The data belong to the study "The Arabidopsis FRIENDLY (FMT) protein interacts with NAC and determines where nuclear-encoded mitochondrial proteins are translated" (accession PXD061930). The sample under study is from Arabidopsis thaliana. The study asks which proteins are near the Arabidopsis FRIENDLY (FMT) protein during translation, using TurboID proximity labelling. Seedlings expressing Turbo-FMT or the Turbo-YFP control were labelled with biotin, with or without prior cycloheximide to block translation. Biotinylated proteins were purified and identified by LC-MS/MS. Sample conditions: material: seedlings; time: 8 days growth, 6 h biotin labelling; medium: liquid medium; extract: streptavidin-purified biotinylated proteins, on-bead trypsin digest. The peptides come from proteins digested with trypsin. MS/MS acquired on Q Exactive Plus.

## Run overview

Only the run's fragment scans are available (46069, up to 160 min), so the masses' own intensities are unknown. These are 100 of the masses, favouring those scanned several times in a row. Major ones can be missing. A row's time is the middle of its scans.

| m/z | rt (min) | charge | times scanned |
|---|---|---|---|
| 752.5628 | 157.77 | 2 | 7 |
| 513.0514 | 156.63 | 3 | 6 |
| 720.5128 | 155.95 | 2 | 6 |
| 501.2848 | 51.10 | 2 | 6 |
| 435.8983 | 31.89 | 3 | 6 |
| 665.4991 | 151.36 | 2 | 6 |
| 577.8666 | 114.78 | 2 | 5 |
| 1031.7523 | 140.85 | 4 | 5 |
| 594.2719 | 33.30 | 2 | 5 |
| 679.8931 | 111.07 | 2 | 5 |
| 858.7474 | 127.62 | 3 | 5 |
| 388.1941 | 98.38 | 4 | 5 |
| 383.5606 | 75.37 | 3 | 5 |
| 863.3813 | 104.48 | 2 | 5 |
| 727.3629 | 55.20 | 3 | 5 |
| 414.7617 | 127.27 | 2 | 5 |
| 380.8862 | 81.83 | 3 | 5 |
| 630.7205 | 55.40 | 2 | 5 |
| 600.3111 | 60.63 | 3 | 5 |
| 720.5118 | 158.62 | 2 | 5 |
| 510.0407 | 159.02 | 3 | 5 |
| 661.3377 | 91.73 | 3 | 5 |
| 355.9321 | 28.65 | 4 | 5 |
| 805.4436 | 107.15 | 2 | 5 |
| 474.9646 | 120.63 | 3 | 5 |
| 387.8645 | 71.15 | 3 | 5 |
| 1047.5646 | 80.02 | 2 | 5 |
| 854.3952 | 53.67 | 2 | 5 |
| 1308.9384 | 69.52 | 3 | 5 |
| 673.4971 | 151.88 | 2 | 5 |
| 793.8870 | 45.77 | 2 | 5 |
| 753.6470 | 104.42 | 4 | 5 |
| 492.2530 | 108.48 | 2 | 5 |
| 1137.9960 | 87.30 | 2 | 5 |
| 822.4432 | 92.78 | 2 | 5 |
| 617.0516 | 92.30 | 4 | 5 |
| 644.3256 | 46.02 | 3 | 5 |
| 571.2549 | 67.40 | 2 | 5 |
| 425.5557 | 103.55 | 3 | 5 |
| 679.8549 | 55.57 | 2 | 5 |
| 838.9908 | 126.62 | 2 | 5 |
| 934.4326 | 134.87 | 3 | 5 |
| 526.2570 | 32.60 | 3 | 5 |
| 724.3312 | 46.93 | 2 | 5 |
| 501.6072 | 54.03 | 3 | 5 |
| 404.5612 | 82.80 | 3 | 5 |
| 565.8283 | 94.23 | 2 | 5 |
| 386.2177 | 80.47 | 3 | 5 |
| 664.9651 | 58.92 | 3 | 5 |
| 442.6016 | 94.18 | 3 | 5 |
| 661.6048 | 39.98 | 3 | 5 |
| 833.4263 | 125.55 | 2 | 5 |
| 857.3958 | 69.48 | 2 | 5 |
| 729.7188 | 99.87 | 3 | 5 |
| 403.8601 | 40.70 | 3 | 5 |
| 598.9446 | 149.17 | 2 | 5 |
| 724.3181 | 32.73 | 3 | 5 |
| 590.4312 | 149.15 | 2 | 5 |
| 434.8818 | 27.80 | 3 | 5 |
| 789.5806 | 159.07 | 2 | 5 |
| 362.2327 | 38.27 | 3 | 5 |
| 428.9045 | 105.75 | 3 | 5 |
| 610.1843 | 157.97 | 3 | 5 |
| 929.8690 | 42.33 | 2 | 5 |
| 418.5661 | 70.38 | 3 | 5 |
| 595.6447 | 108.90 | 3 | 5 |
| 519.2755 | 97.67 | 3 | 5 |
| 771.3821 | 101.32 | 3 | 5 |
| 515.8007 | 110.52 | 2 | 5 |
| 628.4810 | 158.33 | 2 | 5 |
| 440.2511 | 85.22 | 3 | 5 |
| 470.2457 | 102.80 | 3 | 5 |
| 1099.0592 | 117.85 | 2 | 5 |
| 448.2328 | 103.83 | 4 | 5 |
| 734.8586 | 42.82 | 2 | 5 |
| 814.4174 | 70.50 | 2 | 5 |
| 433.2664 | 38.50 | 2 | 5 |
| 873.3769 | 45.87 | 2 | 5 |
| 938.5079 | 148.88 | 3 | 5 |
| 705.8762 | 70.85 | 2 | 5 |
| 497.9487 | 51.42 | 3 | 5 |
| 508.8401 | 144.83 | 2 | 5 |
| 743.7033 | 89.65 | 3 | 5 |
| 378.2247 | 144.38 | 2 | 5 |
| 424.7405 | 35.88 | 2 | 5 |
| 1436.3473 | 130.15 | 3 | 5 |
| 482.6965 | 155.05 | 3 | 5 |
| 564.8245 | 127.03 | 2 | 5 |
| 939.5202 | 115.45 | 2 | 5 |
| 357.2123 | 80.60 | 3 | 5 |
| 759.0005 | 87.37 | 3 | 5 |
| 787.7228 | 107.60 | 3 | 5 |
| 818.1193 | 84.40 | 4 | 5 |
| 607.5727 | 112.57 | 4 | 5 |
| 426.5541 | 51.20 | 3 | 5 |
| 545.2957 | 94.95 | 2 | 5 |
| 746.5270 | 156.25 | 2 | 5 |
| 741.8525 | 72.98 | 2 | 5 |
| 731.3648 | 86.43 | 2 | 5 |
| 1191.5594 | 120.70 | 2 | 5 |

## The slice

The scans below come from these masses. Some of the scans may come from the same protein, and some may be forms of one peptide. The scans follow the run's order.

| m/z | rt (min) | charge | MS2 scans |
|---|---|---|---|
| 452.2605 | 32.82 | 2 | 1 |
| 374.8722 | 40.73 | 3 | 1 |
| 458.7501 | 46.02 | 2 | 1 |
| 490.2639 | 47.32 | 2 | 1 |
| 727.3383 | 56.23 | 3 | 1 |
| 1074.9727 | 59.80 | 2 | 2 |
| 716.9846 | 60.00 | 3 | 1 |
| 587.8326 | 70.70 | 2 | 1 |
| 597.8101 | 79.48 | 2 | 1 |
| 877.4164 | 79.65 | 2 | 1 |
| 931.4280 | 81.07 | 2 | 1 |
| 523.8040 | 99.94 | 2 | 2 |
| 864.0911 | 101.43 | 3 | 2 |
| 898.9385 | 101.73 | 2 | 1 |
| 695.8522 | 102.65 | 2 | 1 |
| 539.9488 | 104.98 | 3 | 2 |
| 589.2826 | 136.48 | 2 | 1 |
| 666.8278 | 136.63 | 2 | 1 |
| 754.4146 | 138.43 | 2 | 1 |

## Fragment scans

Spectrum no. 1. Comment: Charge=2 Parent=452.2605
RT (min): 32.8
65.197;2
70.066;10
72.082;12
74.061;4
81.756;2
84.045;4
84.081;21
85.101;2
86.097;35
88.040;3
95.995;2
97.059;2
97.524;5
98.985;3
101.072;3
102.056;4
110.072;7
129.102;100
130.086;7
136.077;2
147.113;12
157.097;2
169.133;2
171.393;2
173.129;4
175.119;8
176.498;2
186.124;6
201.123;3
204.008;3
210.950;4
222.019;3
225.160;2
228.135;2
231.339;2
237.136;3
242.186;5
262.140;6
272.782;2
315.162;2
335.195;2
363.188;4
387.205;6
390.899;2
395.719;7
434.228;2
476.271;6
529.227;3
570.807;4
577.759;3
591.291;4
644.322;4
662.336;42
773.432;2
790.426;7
Fragment annotation: imm(T) at 74.061, imm(K-NH3) at 84.081, imm(L/I) at 86.097, imm(D) at 88.040, y1-H2O at 129.102, y1-NH3 at 130.086, y1 at 147.113, b2-NH3 at 225.160, b2 at 242.186, y2 at 262.140, y3 at 363.188, y7-NH3++ at 387.205, y7++ at 395.719, y4 at 476.271, y6-H2O at 644.322, y6 at 662.336, y7 at 790.426
Peptide candidates: {"LKADLTDK": "99%"}

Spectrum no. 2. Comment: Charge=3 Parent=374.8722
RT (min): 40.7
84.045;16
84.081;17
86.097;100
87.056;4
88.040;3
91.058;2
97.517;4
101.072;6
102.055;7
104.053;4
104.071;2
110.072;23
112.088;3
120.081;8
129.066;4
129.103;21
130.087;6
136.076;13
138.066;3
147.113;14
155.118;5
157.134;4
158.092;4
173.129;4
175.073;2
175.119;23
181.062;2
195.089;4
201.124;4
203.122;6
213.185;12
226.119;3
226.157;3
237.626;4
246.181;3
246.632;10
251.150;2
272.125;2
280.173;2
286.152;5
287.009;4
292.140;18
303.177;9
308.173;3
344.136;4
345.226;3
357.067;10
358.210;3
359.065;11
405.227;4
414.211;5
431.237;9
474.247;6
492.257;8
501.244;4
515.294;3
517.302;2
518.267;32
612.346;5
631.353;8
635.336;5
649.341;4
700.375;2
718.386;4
Fragment annotation: imm(Q-NH3) at 84.045, imm(L/I) at 86.097, imm(Q) at 101.072, imm(H) at 110.072, imm(R-NH3) at 112.088, y1-NH3 at 158.092, internal LS-CO at 173.129, y1 at 175.119, internal GH at 195.089, internal LS at 201.124, b5-H2O++ at 237.626, b5++ at 246.632, internal HL at 251.150, y2-NH3 at 286.152, b3 at 292.140, y2 at 303.177, internal GHL at 308.173, b4 at 405.227, y3-NH3 at 414.211, y3 at 431.237, b5-H2O at 474.247, b5 at 492.257, y4-NH3 at 501.244, y4 at 518.267, y5 at 631.353, y6-H2O at 700.375, y6 at 718.386
Peptide candidates: {"PGHLSLSQQR": "99%"}

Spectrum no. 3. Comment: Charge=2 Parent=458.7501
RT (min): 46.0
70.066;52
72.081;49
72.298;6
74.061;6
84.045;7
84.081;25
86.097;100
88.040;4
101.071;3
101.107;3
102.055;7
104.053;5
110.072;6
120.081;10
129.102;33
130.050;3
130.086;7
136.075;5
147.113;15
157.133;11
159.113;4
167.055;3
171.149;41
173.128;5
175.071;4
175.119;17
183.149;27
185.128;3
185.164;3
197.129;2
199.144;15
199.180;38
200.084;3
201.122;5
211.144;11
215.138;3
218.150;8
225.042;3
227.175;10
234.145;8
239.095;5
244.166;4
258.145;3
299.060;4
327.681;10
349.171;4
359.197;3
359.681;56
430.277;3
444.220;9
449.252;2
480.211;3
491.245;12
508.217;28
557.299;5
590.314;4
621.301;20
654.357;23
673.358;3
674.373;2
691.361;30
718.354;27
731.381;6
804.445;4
Fragment annotation: imm(P) at 70.066, imm(V) at 72.081, imm(L/I) at 86.097, imm(D) at 88.040, imm(M) at 104.053, internal LA-CO at 157.133, a2 at 171.149, y1 at 175.119, internal PL-CO at 183.149, internal LA at 185.128, internal VP at 197.129, b2 at 199.144, internal PL at 211.144, y6-CH4SO++ at 327.681, y6++ at 359.681, y4-CH4SO at 444.220, y4 at 508.217, y5 at 621.301, y6-CH4SO at 654.357, y6 at 718.354
Peptide candidates: {"VVPLAM(+15.99)DR": "95%"}
Likely also present: IITVGTDAK, charge 2, m/z 459.27; its peaks: y1 at 147.113, y2 at 218.150, b2 at 227.175, y5 at 491.245, y6 at 590.314, y7 at 691.361, y8 at 804.445

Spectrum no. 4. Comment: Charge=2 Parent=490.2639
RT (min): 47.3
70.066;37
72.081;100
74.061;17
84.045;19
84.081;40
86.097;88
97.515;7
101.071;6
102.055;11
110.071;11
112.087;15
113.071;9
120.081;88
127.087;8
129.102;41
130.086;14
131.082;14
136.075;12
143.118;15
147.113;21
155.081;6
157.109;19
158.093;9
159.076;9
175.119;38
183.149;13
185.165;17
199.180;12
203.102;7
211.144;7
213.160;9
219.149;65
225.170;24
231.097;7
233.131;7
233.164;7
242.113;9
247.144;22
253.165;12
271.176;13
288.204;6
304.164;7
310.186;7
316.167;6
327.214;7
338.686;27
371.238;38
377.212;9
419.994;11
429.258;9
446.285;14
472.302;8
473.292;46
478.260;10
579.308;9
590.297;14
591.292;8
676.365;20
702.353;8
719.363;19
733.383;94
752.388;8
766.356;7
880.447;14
Fragment annotation: imm(P) at 70.066, imm(V) at 72.081, imm(T) at 74.061, imm(R-NH3) at 112.087, imm(F) at 120.081, internal GP-CO at 127.087, internal GP at 155.081, y1-H2O at 157.109, y1-NH3 at 158.093, y1 at 175.119, internal TT at 203.102, a2 at 219.149, b2 at 247.144, b3 at 304.164, y6++ at 338.686, y3 at 377.212, y4 at 478.260, y5 at 579.308, y6 at 676.365, y7 at 733.383, y8 at 880.447
Peptide candidates: {"VFGPTTTTR": "99%"}

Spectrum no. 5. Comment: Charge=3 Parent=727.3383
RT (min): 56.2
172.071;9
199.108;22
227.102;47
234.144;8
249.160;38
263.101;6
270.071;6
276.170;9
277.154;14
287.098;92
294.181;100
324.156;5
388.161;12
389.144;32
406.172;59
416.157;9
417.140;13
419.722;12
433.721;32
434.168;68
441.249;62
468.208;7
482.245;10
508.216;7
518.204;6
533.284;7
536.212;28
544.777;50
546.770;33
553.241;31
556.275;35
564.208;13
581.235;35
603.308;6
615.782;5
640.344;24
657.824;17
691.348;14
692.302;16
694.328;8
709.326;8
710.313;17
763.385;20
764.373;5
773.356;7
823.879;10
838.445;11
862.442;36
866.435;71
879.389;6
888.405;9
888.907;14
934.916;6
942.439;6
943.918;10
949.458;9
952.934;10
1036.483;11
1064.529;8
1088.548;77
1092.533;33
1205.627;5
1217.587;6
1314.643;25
Fragment annotation: y2 at 234.144, a2 at 249.160, b2 at 277.154, y13++ at 615.782, y7 at 694.328, y16++ at 773.356, y17++ at 823.879, y18-H2O++ at 879.389, y18++ at 888.405, y18++ iso1 at 888.907, y19-NH3++ at 943.918, y10 at 949.458, y11 at 1036.483
Peptide candidates: {"LYQETSIDGHSSPASSSAQSK": "90%"}

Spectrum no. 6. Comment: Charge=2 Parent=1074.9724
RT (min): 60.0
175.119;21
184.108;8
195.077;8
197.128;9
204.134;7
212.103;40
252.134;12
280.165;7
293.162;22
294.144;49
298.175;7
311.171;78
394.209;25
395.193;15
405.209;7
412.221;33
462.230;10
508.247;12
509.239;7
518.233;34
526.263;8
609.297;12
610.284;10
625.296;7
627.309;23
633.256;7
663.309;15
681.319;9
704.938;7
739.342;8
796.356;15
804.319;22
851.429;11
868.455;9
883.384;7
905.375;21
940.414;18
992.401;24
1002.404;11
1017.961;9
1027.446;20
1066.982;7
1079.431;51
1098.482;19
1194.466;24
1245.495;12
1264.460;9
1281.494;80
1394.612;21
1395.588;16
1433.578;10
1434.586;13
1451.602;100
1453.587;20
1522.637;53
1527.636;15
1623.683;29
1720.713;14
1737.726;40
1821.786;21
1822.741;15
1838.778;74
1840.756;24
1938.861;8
Fragment annotation: y1 at 175.119, a2 at 184.108, b2-NH3 at 195.077, internal PV at 197.128, b2 at 212.103, internal PVT-H2O at 280.165, b3-H2O at 293.162, b3-NH3 at 294.144, internal PVT at 298.175, b3 at 311.171, b4-H2O at 394.209, b4-NH3 at 395.193, b4 at 412.221, b5-H2O at 508.247, b5-NH3 at 509.239, y4 at 518.233, b5 at 526.263, b6-H2O at 609.297, b6-NH3 at 610.284, b6 at 627.309, y5 at 633.256, b7-NH3 at 681.319, y7 at 804.319, b9-NH3 at 851.429, b9 at 868.455, y8 at 905.375, y9 at 992.401, y20++ at 1017.961, y10 at 1079.431, y11 at 1194.466, y12-NH3 at 1264.460, y12 at 1281.494, y14-H2O at 1433.578, y14-NH3 at 1434.586, y14 at 1451.602, y15 at 1522.637, y16 at 1623.683, y17-NH3 at 1720.713, y17 at 1737.726, y18 at 1838.778
Peptide candidates: {"NPVTNTAGLSDSSTGNDNNDR": "99%"}

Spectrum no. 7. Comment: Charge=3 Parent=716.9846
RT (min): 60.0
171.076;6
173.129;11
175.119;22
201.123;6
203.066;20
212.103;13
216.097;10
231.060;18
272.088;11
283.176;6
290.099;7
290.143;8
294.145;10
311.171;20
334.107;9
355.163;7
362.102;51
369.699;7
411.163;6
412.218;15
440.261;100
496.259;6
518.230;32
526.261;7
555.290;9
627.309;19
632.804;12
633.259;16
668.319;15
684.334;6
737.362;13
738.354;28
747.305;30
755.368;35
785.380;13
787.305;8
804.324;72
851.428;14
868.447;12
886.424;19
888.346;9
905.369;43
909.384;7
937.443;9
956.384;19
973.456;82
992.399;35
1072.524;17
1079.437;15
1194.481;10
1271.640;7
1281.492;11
Same neutral mass as scan 6, in a different charge state and at about the same time. The peaks in common include that scan's y1, y4, y5, y7, y8, y9, y10 and y12.
Fragment annotation: internal VT-CO at 173.129, y1 at 175.119, internal VT at 201.123, internal SD at 203.066, b2 at 212.103, internal TN at 216.097, internal SDS-H2O at 272.088, a3 at 283.176, internal SDS at 290.099, y2 at 290.143, b3-NH3 at 294.145, b3 at 311.171, b4 at 412.218, y4 at 518.230, b5 at 526.261, b6 at 627.309, y5 at 633.259, b8-H2O at 737.362, y6 at 747.305, b8 at 755.368, y7 at 804.324, b9-NH3 at 851.428, b9 at 868.447, y8-NH3 at 888.346, y8 at 905.369, y9 at 992.399, y10 at 1079.437, y12 at 1281.492
Peptide candidates: {"NPVTNTAGLSDSSTGNDNNDR": "99%"}

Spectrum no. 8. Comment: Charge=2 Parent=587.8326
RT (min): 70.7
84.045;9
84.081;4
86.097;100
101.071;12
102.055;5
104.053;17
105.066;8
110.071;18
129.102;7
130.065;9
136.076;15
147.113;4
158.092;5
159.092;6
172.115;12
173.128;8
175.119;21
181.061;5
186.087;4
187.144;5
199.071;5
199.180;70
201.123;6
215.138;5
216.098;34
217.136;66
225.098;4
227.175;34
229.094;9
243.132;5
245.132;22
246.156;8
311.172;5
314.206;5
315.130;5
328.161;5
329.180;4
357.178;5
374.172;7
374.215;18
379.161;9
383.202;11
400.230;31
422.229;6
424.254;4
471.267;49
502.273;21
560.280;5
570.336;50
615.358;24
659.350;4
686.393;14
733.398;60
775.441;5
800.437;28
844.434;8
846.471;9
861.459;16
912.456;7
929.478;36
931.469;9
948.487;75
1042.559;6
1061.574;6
Fragment annotation: imm(Q-NH3) at 84.045, imm(L/I) at 86.097, imm(Q) at 101.071, imm(Y) at 136.076, y1-NH3 at 158.092, internal LS-CO at 173.128, y1 at 175.119, a2 at 199.180, internal LS at 201.123, internal SQ at 216.098, b2 at 227.175, internal LSQ-H2O at 311.172, b3 at 314.206, internal LSQ at 329.180, internal SQY at 379.161, y3-NH3 at 383.202, y3 at 400.230, b4-H2O at 424.254, y4 at 471.267, y5 at 570.336, b6-H2O at 686.393, y6 at 733.398, b7 at 775.441, y7-NH3 at 844.434, y7 at 861.459, y8-NH3 at 931.469, y8 at 948.487, y9 at 1061.574
Peptide candidates: {"LLSQYVAPQR": "99%"}
Likely also present: MLENALQGAAR, charge 2, m/z 587.31; its peaks: b2 at 245.132, y2 at 246.156, b3 at 374.172, y4 at 374.215, y5 at 502.273, y6 at 615.358, y8 at 800.437, y9 at 929.478, y10 at 1042.559

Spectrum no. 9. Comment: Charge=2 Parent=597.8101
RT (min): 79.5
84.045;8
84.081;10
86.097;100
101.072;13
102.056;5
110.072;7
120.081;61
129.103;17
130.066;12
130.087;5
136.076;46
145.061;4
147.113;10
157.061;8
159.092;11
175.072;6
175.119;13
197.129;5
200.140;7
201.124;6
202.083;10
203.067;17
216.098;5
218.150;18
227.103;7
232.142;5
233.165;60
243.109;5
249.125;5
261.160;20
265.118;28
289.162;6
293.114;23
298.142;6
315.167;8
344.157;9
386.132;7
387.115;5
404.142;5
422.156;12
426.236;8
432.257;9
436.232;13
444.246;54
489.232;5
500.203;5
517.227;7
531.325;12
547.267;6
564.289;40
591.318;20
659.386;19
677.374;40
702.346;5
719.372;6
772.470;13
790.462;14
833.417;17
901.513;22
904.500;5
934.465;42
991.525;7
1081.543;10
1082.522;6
Fragment annotation: imm(E-H2O) at 84.045, imm(K-NH3) at 84.081, imm(L/I) at 86.097, imm(Q) at 101.072, imm(E) at 102.056, imm(F) at 120.081, y1-H2O at 129.103, y1-NH3 at 130.087, y1 at 147.113, y2-H2O at 200.140, y2-NH3 at 201.124, internal TN at 216.098, y2 at 218.150, internal PE at 227.103, a2 at 233.165, internal NQ at 243.109, internal FT at 249.125, b2 at 261.160, internal PEA at 298.142, internal TNQ at 344.157, y4-H2O at 426.236, y4 at 444.246, y5 at 591.318, y6-NH3 at 702.346, y6 at 719.372, y7 at 833.417, y8 at 934.465, y9 at 1081.543
Peptide candidates: {"IFTNQFPEAK": "99%"}

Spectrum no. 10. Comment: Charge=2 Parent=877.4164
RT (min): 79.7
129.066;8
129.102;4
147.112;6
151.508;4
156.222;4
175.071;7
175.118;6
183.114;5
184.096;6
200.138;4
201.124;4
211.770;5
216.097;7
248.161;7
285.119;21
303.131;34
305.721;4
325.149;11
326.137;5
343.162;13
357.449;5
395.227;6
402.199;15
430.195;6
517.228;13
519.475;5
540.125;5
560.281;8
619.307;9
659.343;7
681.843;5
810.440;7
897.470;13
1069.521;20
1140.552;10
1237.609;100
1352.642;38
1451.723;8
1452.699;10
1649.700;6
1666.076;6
Fragment annotation: internal AG at 129.066, y1-H2O at 129.102, y1 at 147.112, b2 at 175.071, internal SL-H2O at 183.114, internal SL at 201.124, internal SQ at 216.097, y2 at 248.161, b3-H2O at 285.119, b3 at 303.131, internal QVD at 343.162, y3 at 395.227, b4 at 402.199, internal SQVD at 430.195, b5 at 517.228, y12++ at 619.307, y7 at 810.440, y8 at 897.470, y10 at 1069.521, y11 at 1140.552, y12 at 1237.609, y13 at 1352.642, y14 at 1451.723
Peptide candidates: {"SSQVDPAGDSSSLQFTK": "99%"}

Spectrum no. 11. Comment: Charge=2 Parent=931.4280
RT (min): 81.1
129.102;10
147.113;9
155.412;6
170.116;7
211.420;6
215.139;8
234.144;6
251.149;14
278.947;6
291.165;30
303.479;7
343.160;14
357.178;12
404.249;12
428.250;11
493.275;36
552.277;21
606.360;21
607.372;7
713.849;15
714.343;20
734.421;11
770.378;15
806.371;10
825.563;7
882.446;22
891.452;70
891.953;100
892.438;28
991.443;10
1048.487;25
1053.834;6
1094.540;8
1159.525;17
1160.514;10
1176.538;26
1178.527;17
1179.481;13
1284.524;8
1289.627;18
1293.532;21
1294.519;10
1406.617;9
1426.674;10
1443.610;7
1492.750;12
Fragment annotation: -
Peptide candidates: no peptide assigned

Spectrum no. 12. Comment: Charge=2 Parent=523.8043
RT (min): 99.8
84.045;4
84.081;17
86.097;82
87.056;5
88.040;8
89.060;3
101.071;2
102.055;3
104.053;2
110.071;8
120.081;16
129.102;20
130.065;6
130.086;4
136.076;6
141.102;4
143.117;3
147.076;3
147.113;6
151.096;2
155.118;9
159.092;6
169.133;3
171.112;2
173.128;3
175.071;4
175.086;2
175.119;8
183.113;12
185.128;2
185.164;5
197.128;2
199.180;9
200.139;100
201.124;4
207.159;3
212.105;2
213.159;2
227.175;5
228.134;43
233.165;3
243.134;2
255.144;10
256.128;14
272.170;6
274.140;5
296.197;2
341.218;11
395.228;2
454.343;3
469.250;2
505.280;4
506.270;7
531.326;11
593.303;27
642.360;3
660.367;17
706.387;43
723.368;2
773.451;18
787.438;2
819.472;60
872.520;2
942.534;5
Fragment annotation: imm(L/I) at 86.097, a1 at 87.056, imm(F) at 120.081, internal LS-CO at 173.128, y1 at 175.119, internal LS-H2O at 183.113, internal II-CO at 199.180, a2 at 200.139, internal LS at 201.124, internal II at 227.175, b2 at 228.134, y2-NH3 at 255.144, y2 at 272.170, b3 at 341.218, y4 at 506.270, y5 at 593.303, y6 at 706.387, y7 at 819.472
Peptide candidates: {"NIILSSFPR": "99%"}
Likely also present: SSVLESIVGR, charge 2, m/z 523.80; its peaks: b2 at 175.071, b3 at 274.140, y5 at 531.326, y6 at 660.367, y7 at 773.451, y8 at 872.520

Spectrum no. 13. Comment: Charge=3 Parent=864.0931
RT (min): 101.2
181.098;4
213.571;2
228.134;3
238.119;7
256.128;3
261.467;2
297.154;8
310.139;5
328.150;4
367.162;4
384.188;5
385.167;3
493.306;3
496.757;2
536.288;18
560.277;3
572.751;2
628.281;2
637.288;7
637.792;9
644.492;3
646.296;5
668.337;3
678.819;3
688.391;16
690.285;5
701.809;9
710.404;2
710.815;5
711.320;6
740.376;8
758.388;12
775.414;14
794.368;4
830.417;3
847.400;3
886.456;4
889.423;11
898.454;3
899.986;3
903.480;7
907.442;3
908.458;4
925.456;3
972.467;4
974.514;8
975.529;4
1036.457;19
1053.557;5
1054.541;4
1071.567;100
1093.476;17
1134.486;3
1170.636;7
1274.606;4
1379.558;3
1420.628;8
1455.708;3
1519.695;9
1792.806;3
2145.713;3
Fragment annotation: internal GPT-H2O at 238.119, internal GPT at 256.128, internal PAQ at 297.154, internal PTE-H2O at 310.139, internal PTE at 328.150, internal PAQS at 384.188, y10++ at 536.288, b12-H2O++ at 637.288, b12-H2O++ iso1 at 637.792, b12++ at 646.296, y6 at 688.391, b13-H2O++ at 701.809, b13++ at 710.815, b13++ iso1 at 711.320, b7-H2O at 740.376, b7 at 758.388, y7 at 775.414, y8-NH3 at 886.456, b8 at 889.423, y8 at 903.480, b9-CH4SO at 972.467, y9 at 974.514, b9 at 1036.457, y10-H2O at 1053.557, y10-NH3 at 1054.541, y10 at 1071.567, b10 at 1093.476, y11 at 1170.636, b13 at 1420.628, b14 at 1519.695
Peptide candidates: {"FSLSHSVMM(+15.99)GPTEVPAQSPETTIK": "85%", "something else": "15%"}

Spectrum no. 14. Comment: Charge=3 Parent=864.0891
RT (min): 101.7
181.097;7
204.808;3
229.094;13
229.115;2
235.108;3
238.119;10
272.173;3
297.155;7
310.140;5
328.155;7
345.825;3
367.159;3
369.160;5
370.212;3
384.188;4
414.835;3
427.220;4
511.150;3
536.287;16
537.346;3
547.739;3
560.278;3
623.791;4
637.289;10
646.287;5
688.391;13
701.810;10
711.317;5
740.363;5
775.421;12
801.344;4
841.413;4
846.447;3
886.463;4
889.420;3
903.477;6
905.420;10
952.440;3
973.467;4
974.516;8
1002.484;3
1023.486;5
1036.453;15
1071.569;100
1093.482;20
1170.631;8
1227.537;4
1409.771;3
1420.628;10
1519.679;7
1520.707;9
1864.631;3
The same precursor as scan 13. A modification may sit on another residue here, which would move the fragments between the two sites. Shared peaks include that scan's b14, y6, y7, y8, y9, y10, y10++ and y11.
Fragment annotation: b2 at 235.108, internal PAQ at 297.155, internal PAQS at 384.188, internal PTEV at 427.220, y10++ at 536.287, b12-H2O++ at 637.289, b12++ at 646.287, y6 at 688.391, b13-H2O++ at 701.810, y7 at 775.421, y8 at 903.477, b8 at 905.420, y9 at 974.516, b9 at 1036.453, y10 at 1071.569, b10 at 1093.482, y11 at 1170.631, b13 at 1420.628, b14 at 1519.679
Peptide candidates: {"FSLSHSVM(+15.99)MGPTEVPAQSPETTIK": "65%", "FSLSHSVMM(+15.99)GPTEVPAQSPETTIK": "25%"}
Positional isomers that this scan does not fully resolve.

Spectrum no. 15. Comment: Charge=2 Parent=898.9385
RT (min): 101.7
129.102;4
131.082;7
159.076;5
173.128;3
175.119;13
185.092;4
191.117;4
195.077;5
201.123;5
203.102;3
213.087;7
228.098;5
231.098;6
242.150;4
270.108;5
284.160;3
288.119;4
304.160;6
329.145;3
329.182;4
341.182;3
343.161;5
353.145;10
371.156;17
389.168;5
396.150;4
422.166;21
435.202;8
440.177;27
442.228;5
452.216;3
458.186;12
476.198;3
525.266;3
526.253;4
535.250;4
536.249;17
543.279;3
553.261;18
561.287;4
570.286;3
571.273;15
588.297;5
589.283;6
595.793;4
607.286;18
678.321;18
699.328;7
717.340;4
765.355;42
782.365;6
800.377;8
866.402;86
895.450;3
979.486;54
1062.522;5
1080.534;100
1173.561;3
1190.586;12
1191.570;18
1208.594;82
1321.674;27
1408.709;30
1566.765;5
Fragment annotation: internal TG-CO at 131.082, internal TG at 159.076, internal SL-CO at 173.128, y1 at 175.119, internal SL at 201.123, a2 at 203.102, b2-H2O at 213.087, b2 at 231.098, internal LQ at 242.150, b3-H2O at 270.108, b3 at 288.119, y2 at 304.160, internal SLQ at 329.182, b4-H2O at 371.156, b4 at 389.168, y3 at 435.202, b5-H2O at 458.186, b5 at 476.198, y4 at 536.249, a6 at 561.287, b6-H2O at 571.273, b6 at 589.283, y11-H2O++ at 595.793, y5 at 607.286, y6 at 678.321, b7-H2O at 699.328, b7 at 717.340, y7 at 765.355, b8-H2O at 800.377, y8 at 866.402, y9 at 979.486, y10-H2O at 1062.522, y10 at 1080.534, b12-NH3 at 1173.561, b12 at 1190.586, y11-NH3 at 1191.570, y11 at 1208.594, y12 at 1321.674, y13 at 1408.709, y15 at 1566.765
Peptide candidates: {"ETGTSLQTLTSAATMER": "99%"}

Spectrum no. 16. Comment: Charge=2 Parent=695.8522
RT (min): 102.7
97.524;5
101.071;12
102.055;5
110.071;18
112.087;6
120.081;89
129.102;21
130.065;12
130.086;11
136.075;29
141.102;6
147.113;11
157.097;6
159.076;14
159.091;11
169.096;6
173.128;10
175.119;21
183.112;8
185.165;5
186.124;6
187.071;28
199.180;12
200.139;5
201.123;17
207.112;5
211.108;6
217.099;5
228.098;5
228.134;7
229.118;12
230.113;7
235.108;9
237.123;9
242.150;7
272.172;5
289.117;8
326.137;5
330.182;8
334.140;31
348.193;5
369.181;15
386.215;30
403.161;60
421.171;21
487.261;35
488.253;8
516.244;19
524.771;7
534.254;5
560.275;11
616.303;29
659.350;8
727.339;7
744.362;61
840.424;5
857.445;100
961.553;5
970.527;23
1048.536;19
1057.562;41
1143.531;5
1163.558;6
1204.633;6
Fragment annotation: imm(Q) at 101.071, imm(E) at 102.055, imm(R-NH3) at 112.087, imm(F) at 120.081, a2 at 159.076, internal SI-CO at 173.128, y1 at 175.119, internal SI-H2O at 183.112, b2 at 187.071, internal SI at 201.123, internal FS-CO at 207.112, internal FS-H2O at 217.099, internal FS at 235.108, internal IQ at 242.150, internal FSI-H2O at 330.182, b3 at 334.140, internal FSI at 348.193, y3 at 386.215, b4-H2O at 403.161, b4 at 421.171, y4 at 487.261, b5-H2O at 516.244, b5 at 534.254, y5 at 616.303, y6-NH3 at 727.339, y6 at 744.362, y7-NH3 at 840.424, y7 at 857.445, y8 at 970.527, y9 at 1057.562, y10 at 1204.633
Peptide candidates: {"DAFSIIQETPNR": "99%"}

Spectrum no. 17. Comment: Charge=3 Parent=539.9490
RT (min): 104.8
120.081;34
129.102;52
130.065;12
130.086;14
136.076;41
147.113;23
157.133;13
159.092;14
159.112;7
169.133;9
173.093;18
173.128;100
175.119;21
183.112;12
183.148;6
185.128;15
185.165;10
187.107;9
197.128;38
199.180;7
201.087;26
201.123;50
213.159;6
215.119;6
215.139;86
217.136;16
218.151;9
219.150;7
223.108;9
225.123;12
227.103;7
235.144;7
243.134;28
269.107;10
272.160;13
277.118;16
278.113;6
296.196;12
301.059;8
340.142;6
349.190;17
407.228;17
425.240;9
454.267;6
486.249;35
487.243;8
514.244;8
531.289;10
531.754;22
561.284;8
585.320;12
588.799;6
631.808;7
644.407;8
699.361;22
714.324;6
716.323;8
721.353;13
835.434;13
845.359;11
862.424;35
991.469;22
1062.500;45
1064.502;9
Fragment annotation: y1-H2O at 129.102, y1-NH3 at 130.086, imm(Y) at 136.076, y1 at 147.113, internal LA-CO at 157.133, internal AE-CO at 173.093, internal LA at 185.128, internal AE at 201.087, y2-NH3 at 201.123, a2 at 215.139, y2 at 218.151, b2-H2O at 225.123, b2 at 243.134, internal HM at 269.107, internal SLA at 272.160, internal YN at 278.113, internal HMA at 340.142, y3 at 349.190, b4-H2O at 425.240, y4 at 486.249, internal YNVH at 514.244, y9++ at 531.754, y5 at 585.320, y11++ at 631.808, y6 at 699.361, y7 at 862.424, y8 at 991.469, y9 at 1062.500
Peptide candidates: {"ELLSLAEYNVHMAK": "99%"}

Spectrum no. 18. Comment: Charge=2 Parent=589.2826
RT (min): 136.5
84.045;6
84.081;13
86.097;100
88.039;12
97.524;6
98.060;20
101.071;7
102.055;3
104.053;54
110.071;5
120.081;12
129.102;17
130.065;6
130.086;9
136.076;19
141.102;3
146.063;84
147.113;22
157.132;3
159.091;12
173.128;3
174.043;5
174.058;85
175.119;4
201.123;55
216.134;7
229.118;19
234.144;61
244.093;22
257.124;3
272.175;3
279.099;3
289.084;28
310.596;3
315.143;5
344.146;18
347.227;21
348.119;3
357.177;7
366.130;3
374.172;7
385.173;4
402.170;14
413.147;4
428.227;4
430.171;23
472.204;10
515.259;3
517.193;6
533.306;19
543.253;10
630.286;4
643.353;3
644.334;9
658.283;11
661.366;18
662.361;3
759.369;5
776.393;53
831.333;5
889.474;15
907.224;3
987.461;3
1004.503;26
Fragment annotation: imm(Q-NH3) at 84.045, imm(K-NH3) at 84.081, imm(L/I) at 86.097, imm(D) at 88.039, imm(Q) at 101.071, imm(M) at 104.053, y1-H2O at 129.102, y1-NH3 at 130.086, a1 at 146.063, y1 at 147.113, imm(W) at 159.091, internal IS-CO at 173.128, b1 at 174.058, internal IS at 201.123, y2-H2O at 216.134, internal DL at 229.118, y2 at 234.144, internal DQ at 244.093, b2 at 289.084, internal QW at 315.143, internal DLD at 344.146, y3 at 347.227, internal LDQ at 357.177, a3 at 374.172, b3 at 402.170, internal QWI at 428.227, internal DQW at 430.171, internal DLDQ at 472.204, internal QWIS at 515.259, b4 at 517.193, y4 at 533.306, internal LDQW at 543.253, y5-H2O at 643.353, y5-NH3 at 644.334, y5 at 661.366, y6-NH3 at 759.369, y6 at 776.393, b6 at 831.333, y7 at 889.474, y8 at 1004.503
Peptide candidates: {"(+42.01)-MDLDQWISK": "99%"}

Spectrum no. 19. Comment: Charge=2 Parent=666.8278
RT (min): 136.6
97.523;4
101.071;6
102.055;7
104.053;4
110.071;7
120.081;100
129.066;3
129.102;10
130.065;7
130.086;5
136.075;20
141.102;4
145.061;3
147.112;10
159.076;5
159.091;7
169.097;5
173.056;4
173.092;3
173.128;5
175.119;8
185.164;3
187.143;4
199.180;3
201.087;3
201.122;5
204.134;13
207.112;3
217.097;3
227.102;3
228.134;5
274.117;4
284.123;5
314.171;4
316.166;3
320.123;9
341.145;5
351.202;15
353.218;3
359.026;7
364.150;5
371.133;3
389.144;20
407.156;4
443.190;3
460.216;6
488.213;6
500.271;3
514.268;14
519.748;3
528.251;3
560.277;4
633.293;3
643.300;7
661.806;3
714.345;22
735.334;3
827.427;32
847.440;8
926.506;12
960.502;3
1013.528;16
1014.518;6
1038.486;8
Fragment annotation: imm(E) at 102.055, imm(F) at 120.081, y1-H2O at 129.102, y1-NH3 at 130.086, imm(Y) at 136.075, a2 at 145.061, y1 at 147.112, b2 at 173.056, internal AE-CO at 173.092, internal AE at 201.087, y2 at 204.134, internal IAE at 314.171, b3 at 320.123, y3 at 351.202, internal AEY at 364.150, b4-H2O at 389.144, b4 at 407.156, b5-H2O at 488.213, y4 at 514.268, y5 at 643.300, y6 at 714.345, y7 at 827.427, y8 at 926.506, y9 at 1013.528
Peptide candidates: {"DGFSVIAEYFGK": "99%"}

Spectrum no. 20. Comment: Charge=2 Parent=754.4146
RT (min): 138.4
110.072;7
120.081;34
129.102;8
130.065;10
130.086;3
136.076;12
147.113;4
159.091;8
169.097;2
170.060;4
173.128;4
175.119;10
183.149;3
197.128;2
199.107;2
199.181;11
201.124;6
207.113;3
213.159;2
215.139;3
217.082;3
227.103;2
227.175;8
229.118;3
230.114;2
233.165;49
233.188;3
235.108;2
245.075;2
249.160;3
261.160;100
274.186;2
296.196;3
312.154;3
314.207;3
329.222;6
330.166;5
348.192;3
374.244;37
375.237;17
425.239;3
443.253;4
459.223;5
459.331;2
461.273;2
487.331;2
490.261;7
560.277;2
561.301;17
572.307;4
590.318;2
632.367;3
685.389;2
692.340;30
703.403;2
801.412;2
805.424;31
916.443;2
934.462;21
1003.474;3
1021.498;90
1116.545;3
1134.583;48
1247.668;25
Fragment annotation: imm(F) at 120.081, internal LS-CO at 173.128, y1 at 175.119, internal LL-CO at 199.181, internal LS at 201.124, internal SE at 217.082, internal LL at 227.175, a2 at 233.165, b2 at 261.160, y2 at 274.186, internal LLS-H2O at 296.196, internal LSE-H2O at 312.154, internal LLS at 314.207, internal LSE at 330.166, b3 at 374.244, y3 at 375.237, internal LLSE at 443.253, y8-NH3++ at 459.223, a4 at 459.331, internal FLLS at 461.273, b4 at 487.331, y4 at 490.261, y5 at 561.301, b6-H2O at 685.389, y6 at 692.340, b6 at 703.403, y7 at 805.424, y8 at 934.462, y9 at 1021.498, y10 at 1134.583, y11 at 1247.668
Peptide candidates: {"LFLLSEIMADTVR": "99%"}

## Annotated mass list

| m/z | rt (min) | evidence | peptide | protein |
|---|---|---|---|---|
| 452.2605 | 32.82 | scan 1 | LKADLTDK | Serine/threonine-protein phosphatase (A0A7G2EP35) |
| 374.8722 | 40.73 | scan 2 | PGHLSLSQQR | NOT1 |
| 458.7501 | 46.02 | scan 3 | VVPLAM(+15.99)DR | NOT1 |
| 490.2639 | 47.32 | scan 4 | VFGPTTTTR | KIN7K (or a close relative) |
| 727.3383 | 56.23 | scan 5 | LYQETSIDGHSSPASSSAQSK | KIN7K |
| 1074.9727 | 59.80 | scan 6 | NPVTNTAGLSDSSTGNDNNDR | NOT1 |
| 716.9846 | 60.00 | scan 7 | NPVTNTAGLSDSSTGNDNNDR | NOT1 |
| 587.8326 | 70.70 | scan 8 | LLSQYVAPQR | NOT1 |
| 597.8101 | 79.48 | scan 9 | IFTNQFPEAK | VPS11 |
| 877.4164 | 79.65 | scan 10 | SSQVDPAGDSSSLQFTK | NOT1 |
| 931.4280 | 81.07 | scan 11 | no label | - |
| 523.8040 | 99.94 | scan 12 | NIILSSFPR | NOT1 |
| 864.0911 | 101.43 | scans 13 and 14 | FSLSHSVMM(+15.99)GPTEVPAQSPETTIK | Serine/threonine-protein phosphatase (A0A7G2EP35) |
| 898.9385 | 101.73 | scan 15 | ETGTSLQTLTSAATMER | NOT1 |
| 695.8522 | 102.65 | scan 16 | DAFSIIQETPNR | KIN7K |
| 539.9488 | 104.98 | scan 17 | ELLSLAEYNVHMAK | NOT1 |
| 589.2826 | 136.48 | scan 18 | (+42.01)-MDLDQWISK | Serine/threonine-protein phosphatase (A0A7G2EP35) (or a close relative) |
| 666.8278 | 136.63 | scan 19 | DGFSVIAEYFGK | VPS11 |
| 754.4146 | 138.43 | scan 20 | LFLLSEIMADTVR | NOT1 |

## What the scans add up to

- Scans 1, 13, 14 and 18: 3 peptides of Serine/threonine-protein phosphatase (AT9943_LOCUS11533, A0A7G2EP35). These scans cover residues 1-9, 906-929 and 962-969 of its 1150 residues. 1 of the peptides could also come from a close relative.
- Scans 2, 3, 6, 7, 8, 10, 12, 15, 17 and 20: 9 peptides of Transcription regulator (NOT1, F4HVV6). These scans cover residues 1267-1276, 1346-1353, 1512-1521, 1601-1617, 1636-1652, 1780-1793, 1854-1874, 2010-2022 and 2179-2187 of its 2431 residues.
- Scans 4, 5 and 16: 3 peptides of Kinesin-like protein KIN-7K, chloroplastic (KIN7K, F4J8L3). These scans cover residues 30-50, 115-123 and 175-186 of its 965 residues. 1 of the peptides could also come from a close relative.
- Scans 9 and 19: 2 peptides of Vacuolar protein-sorting-associated protein 11 homolog (VPS11, Q9SJ40). These scans cover residues 121-130 and 910-921 of its 932 residues.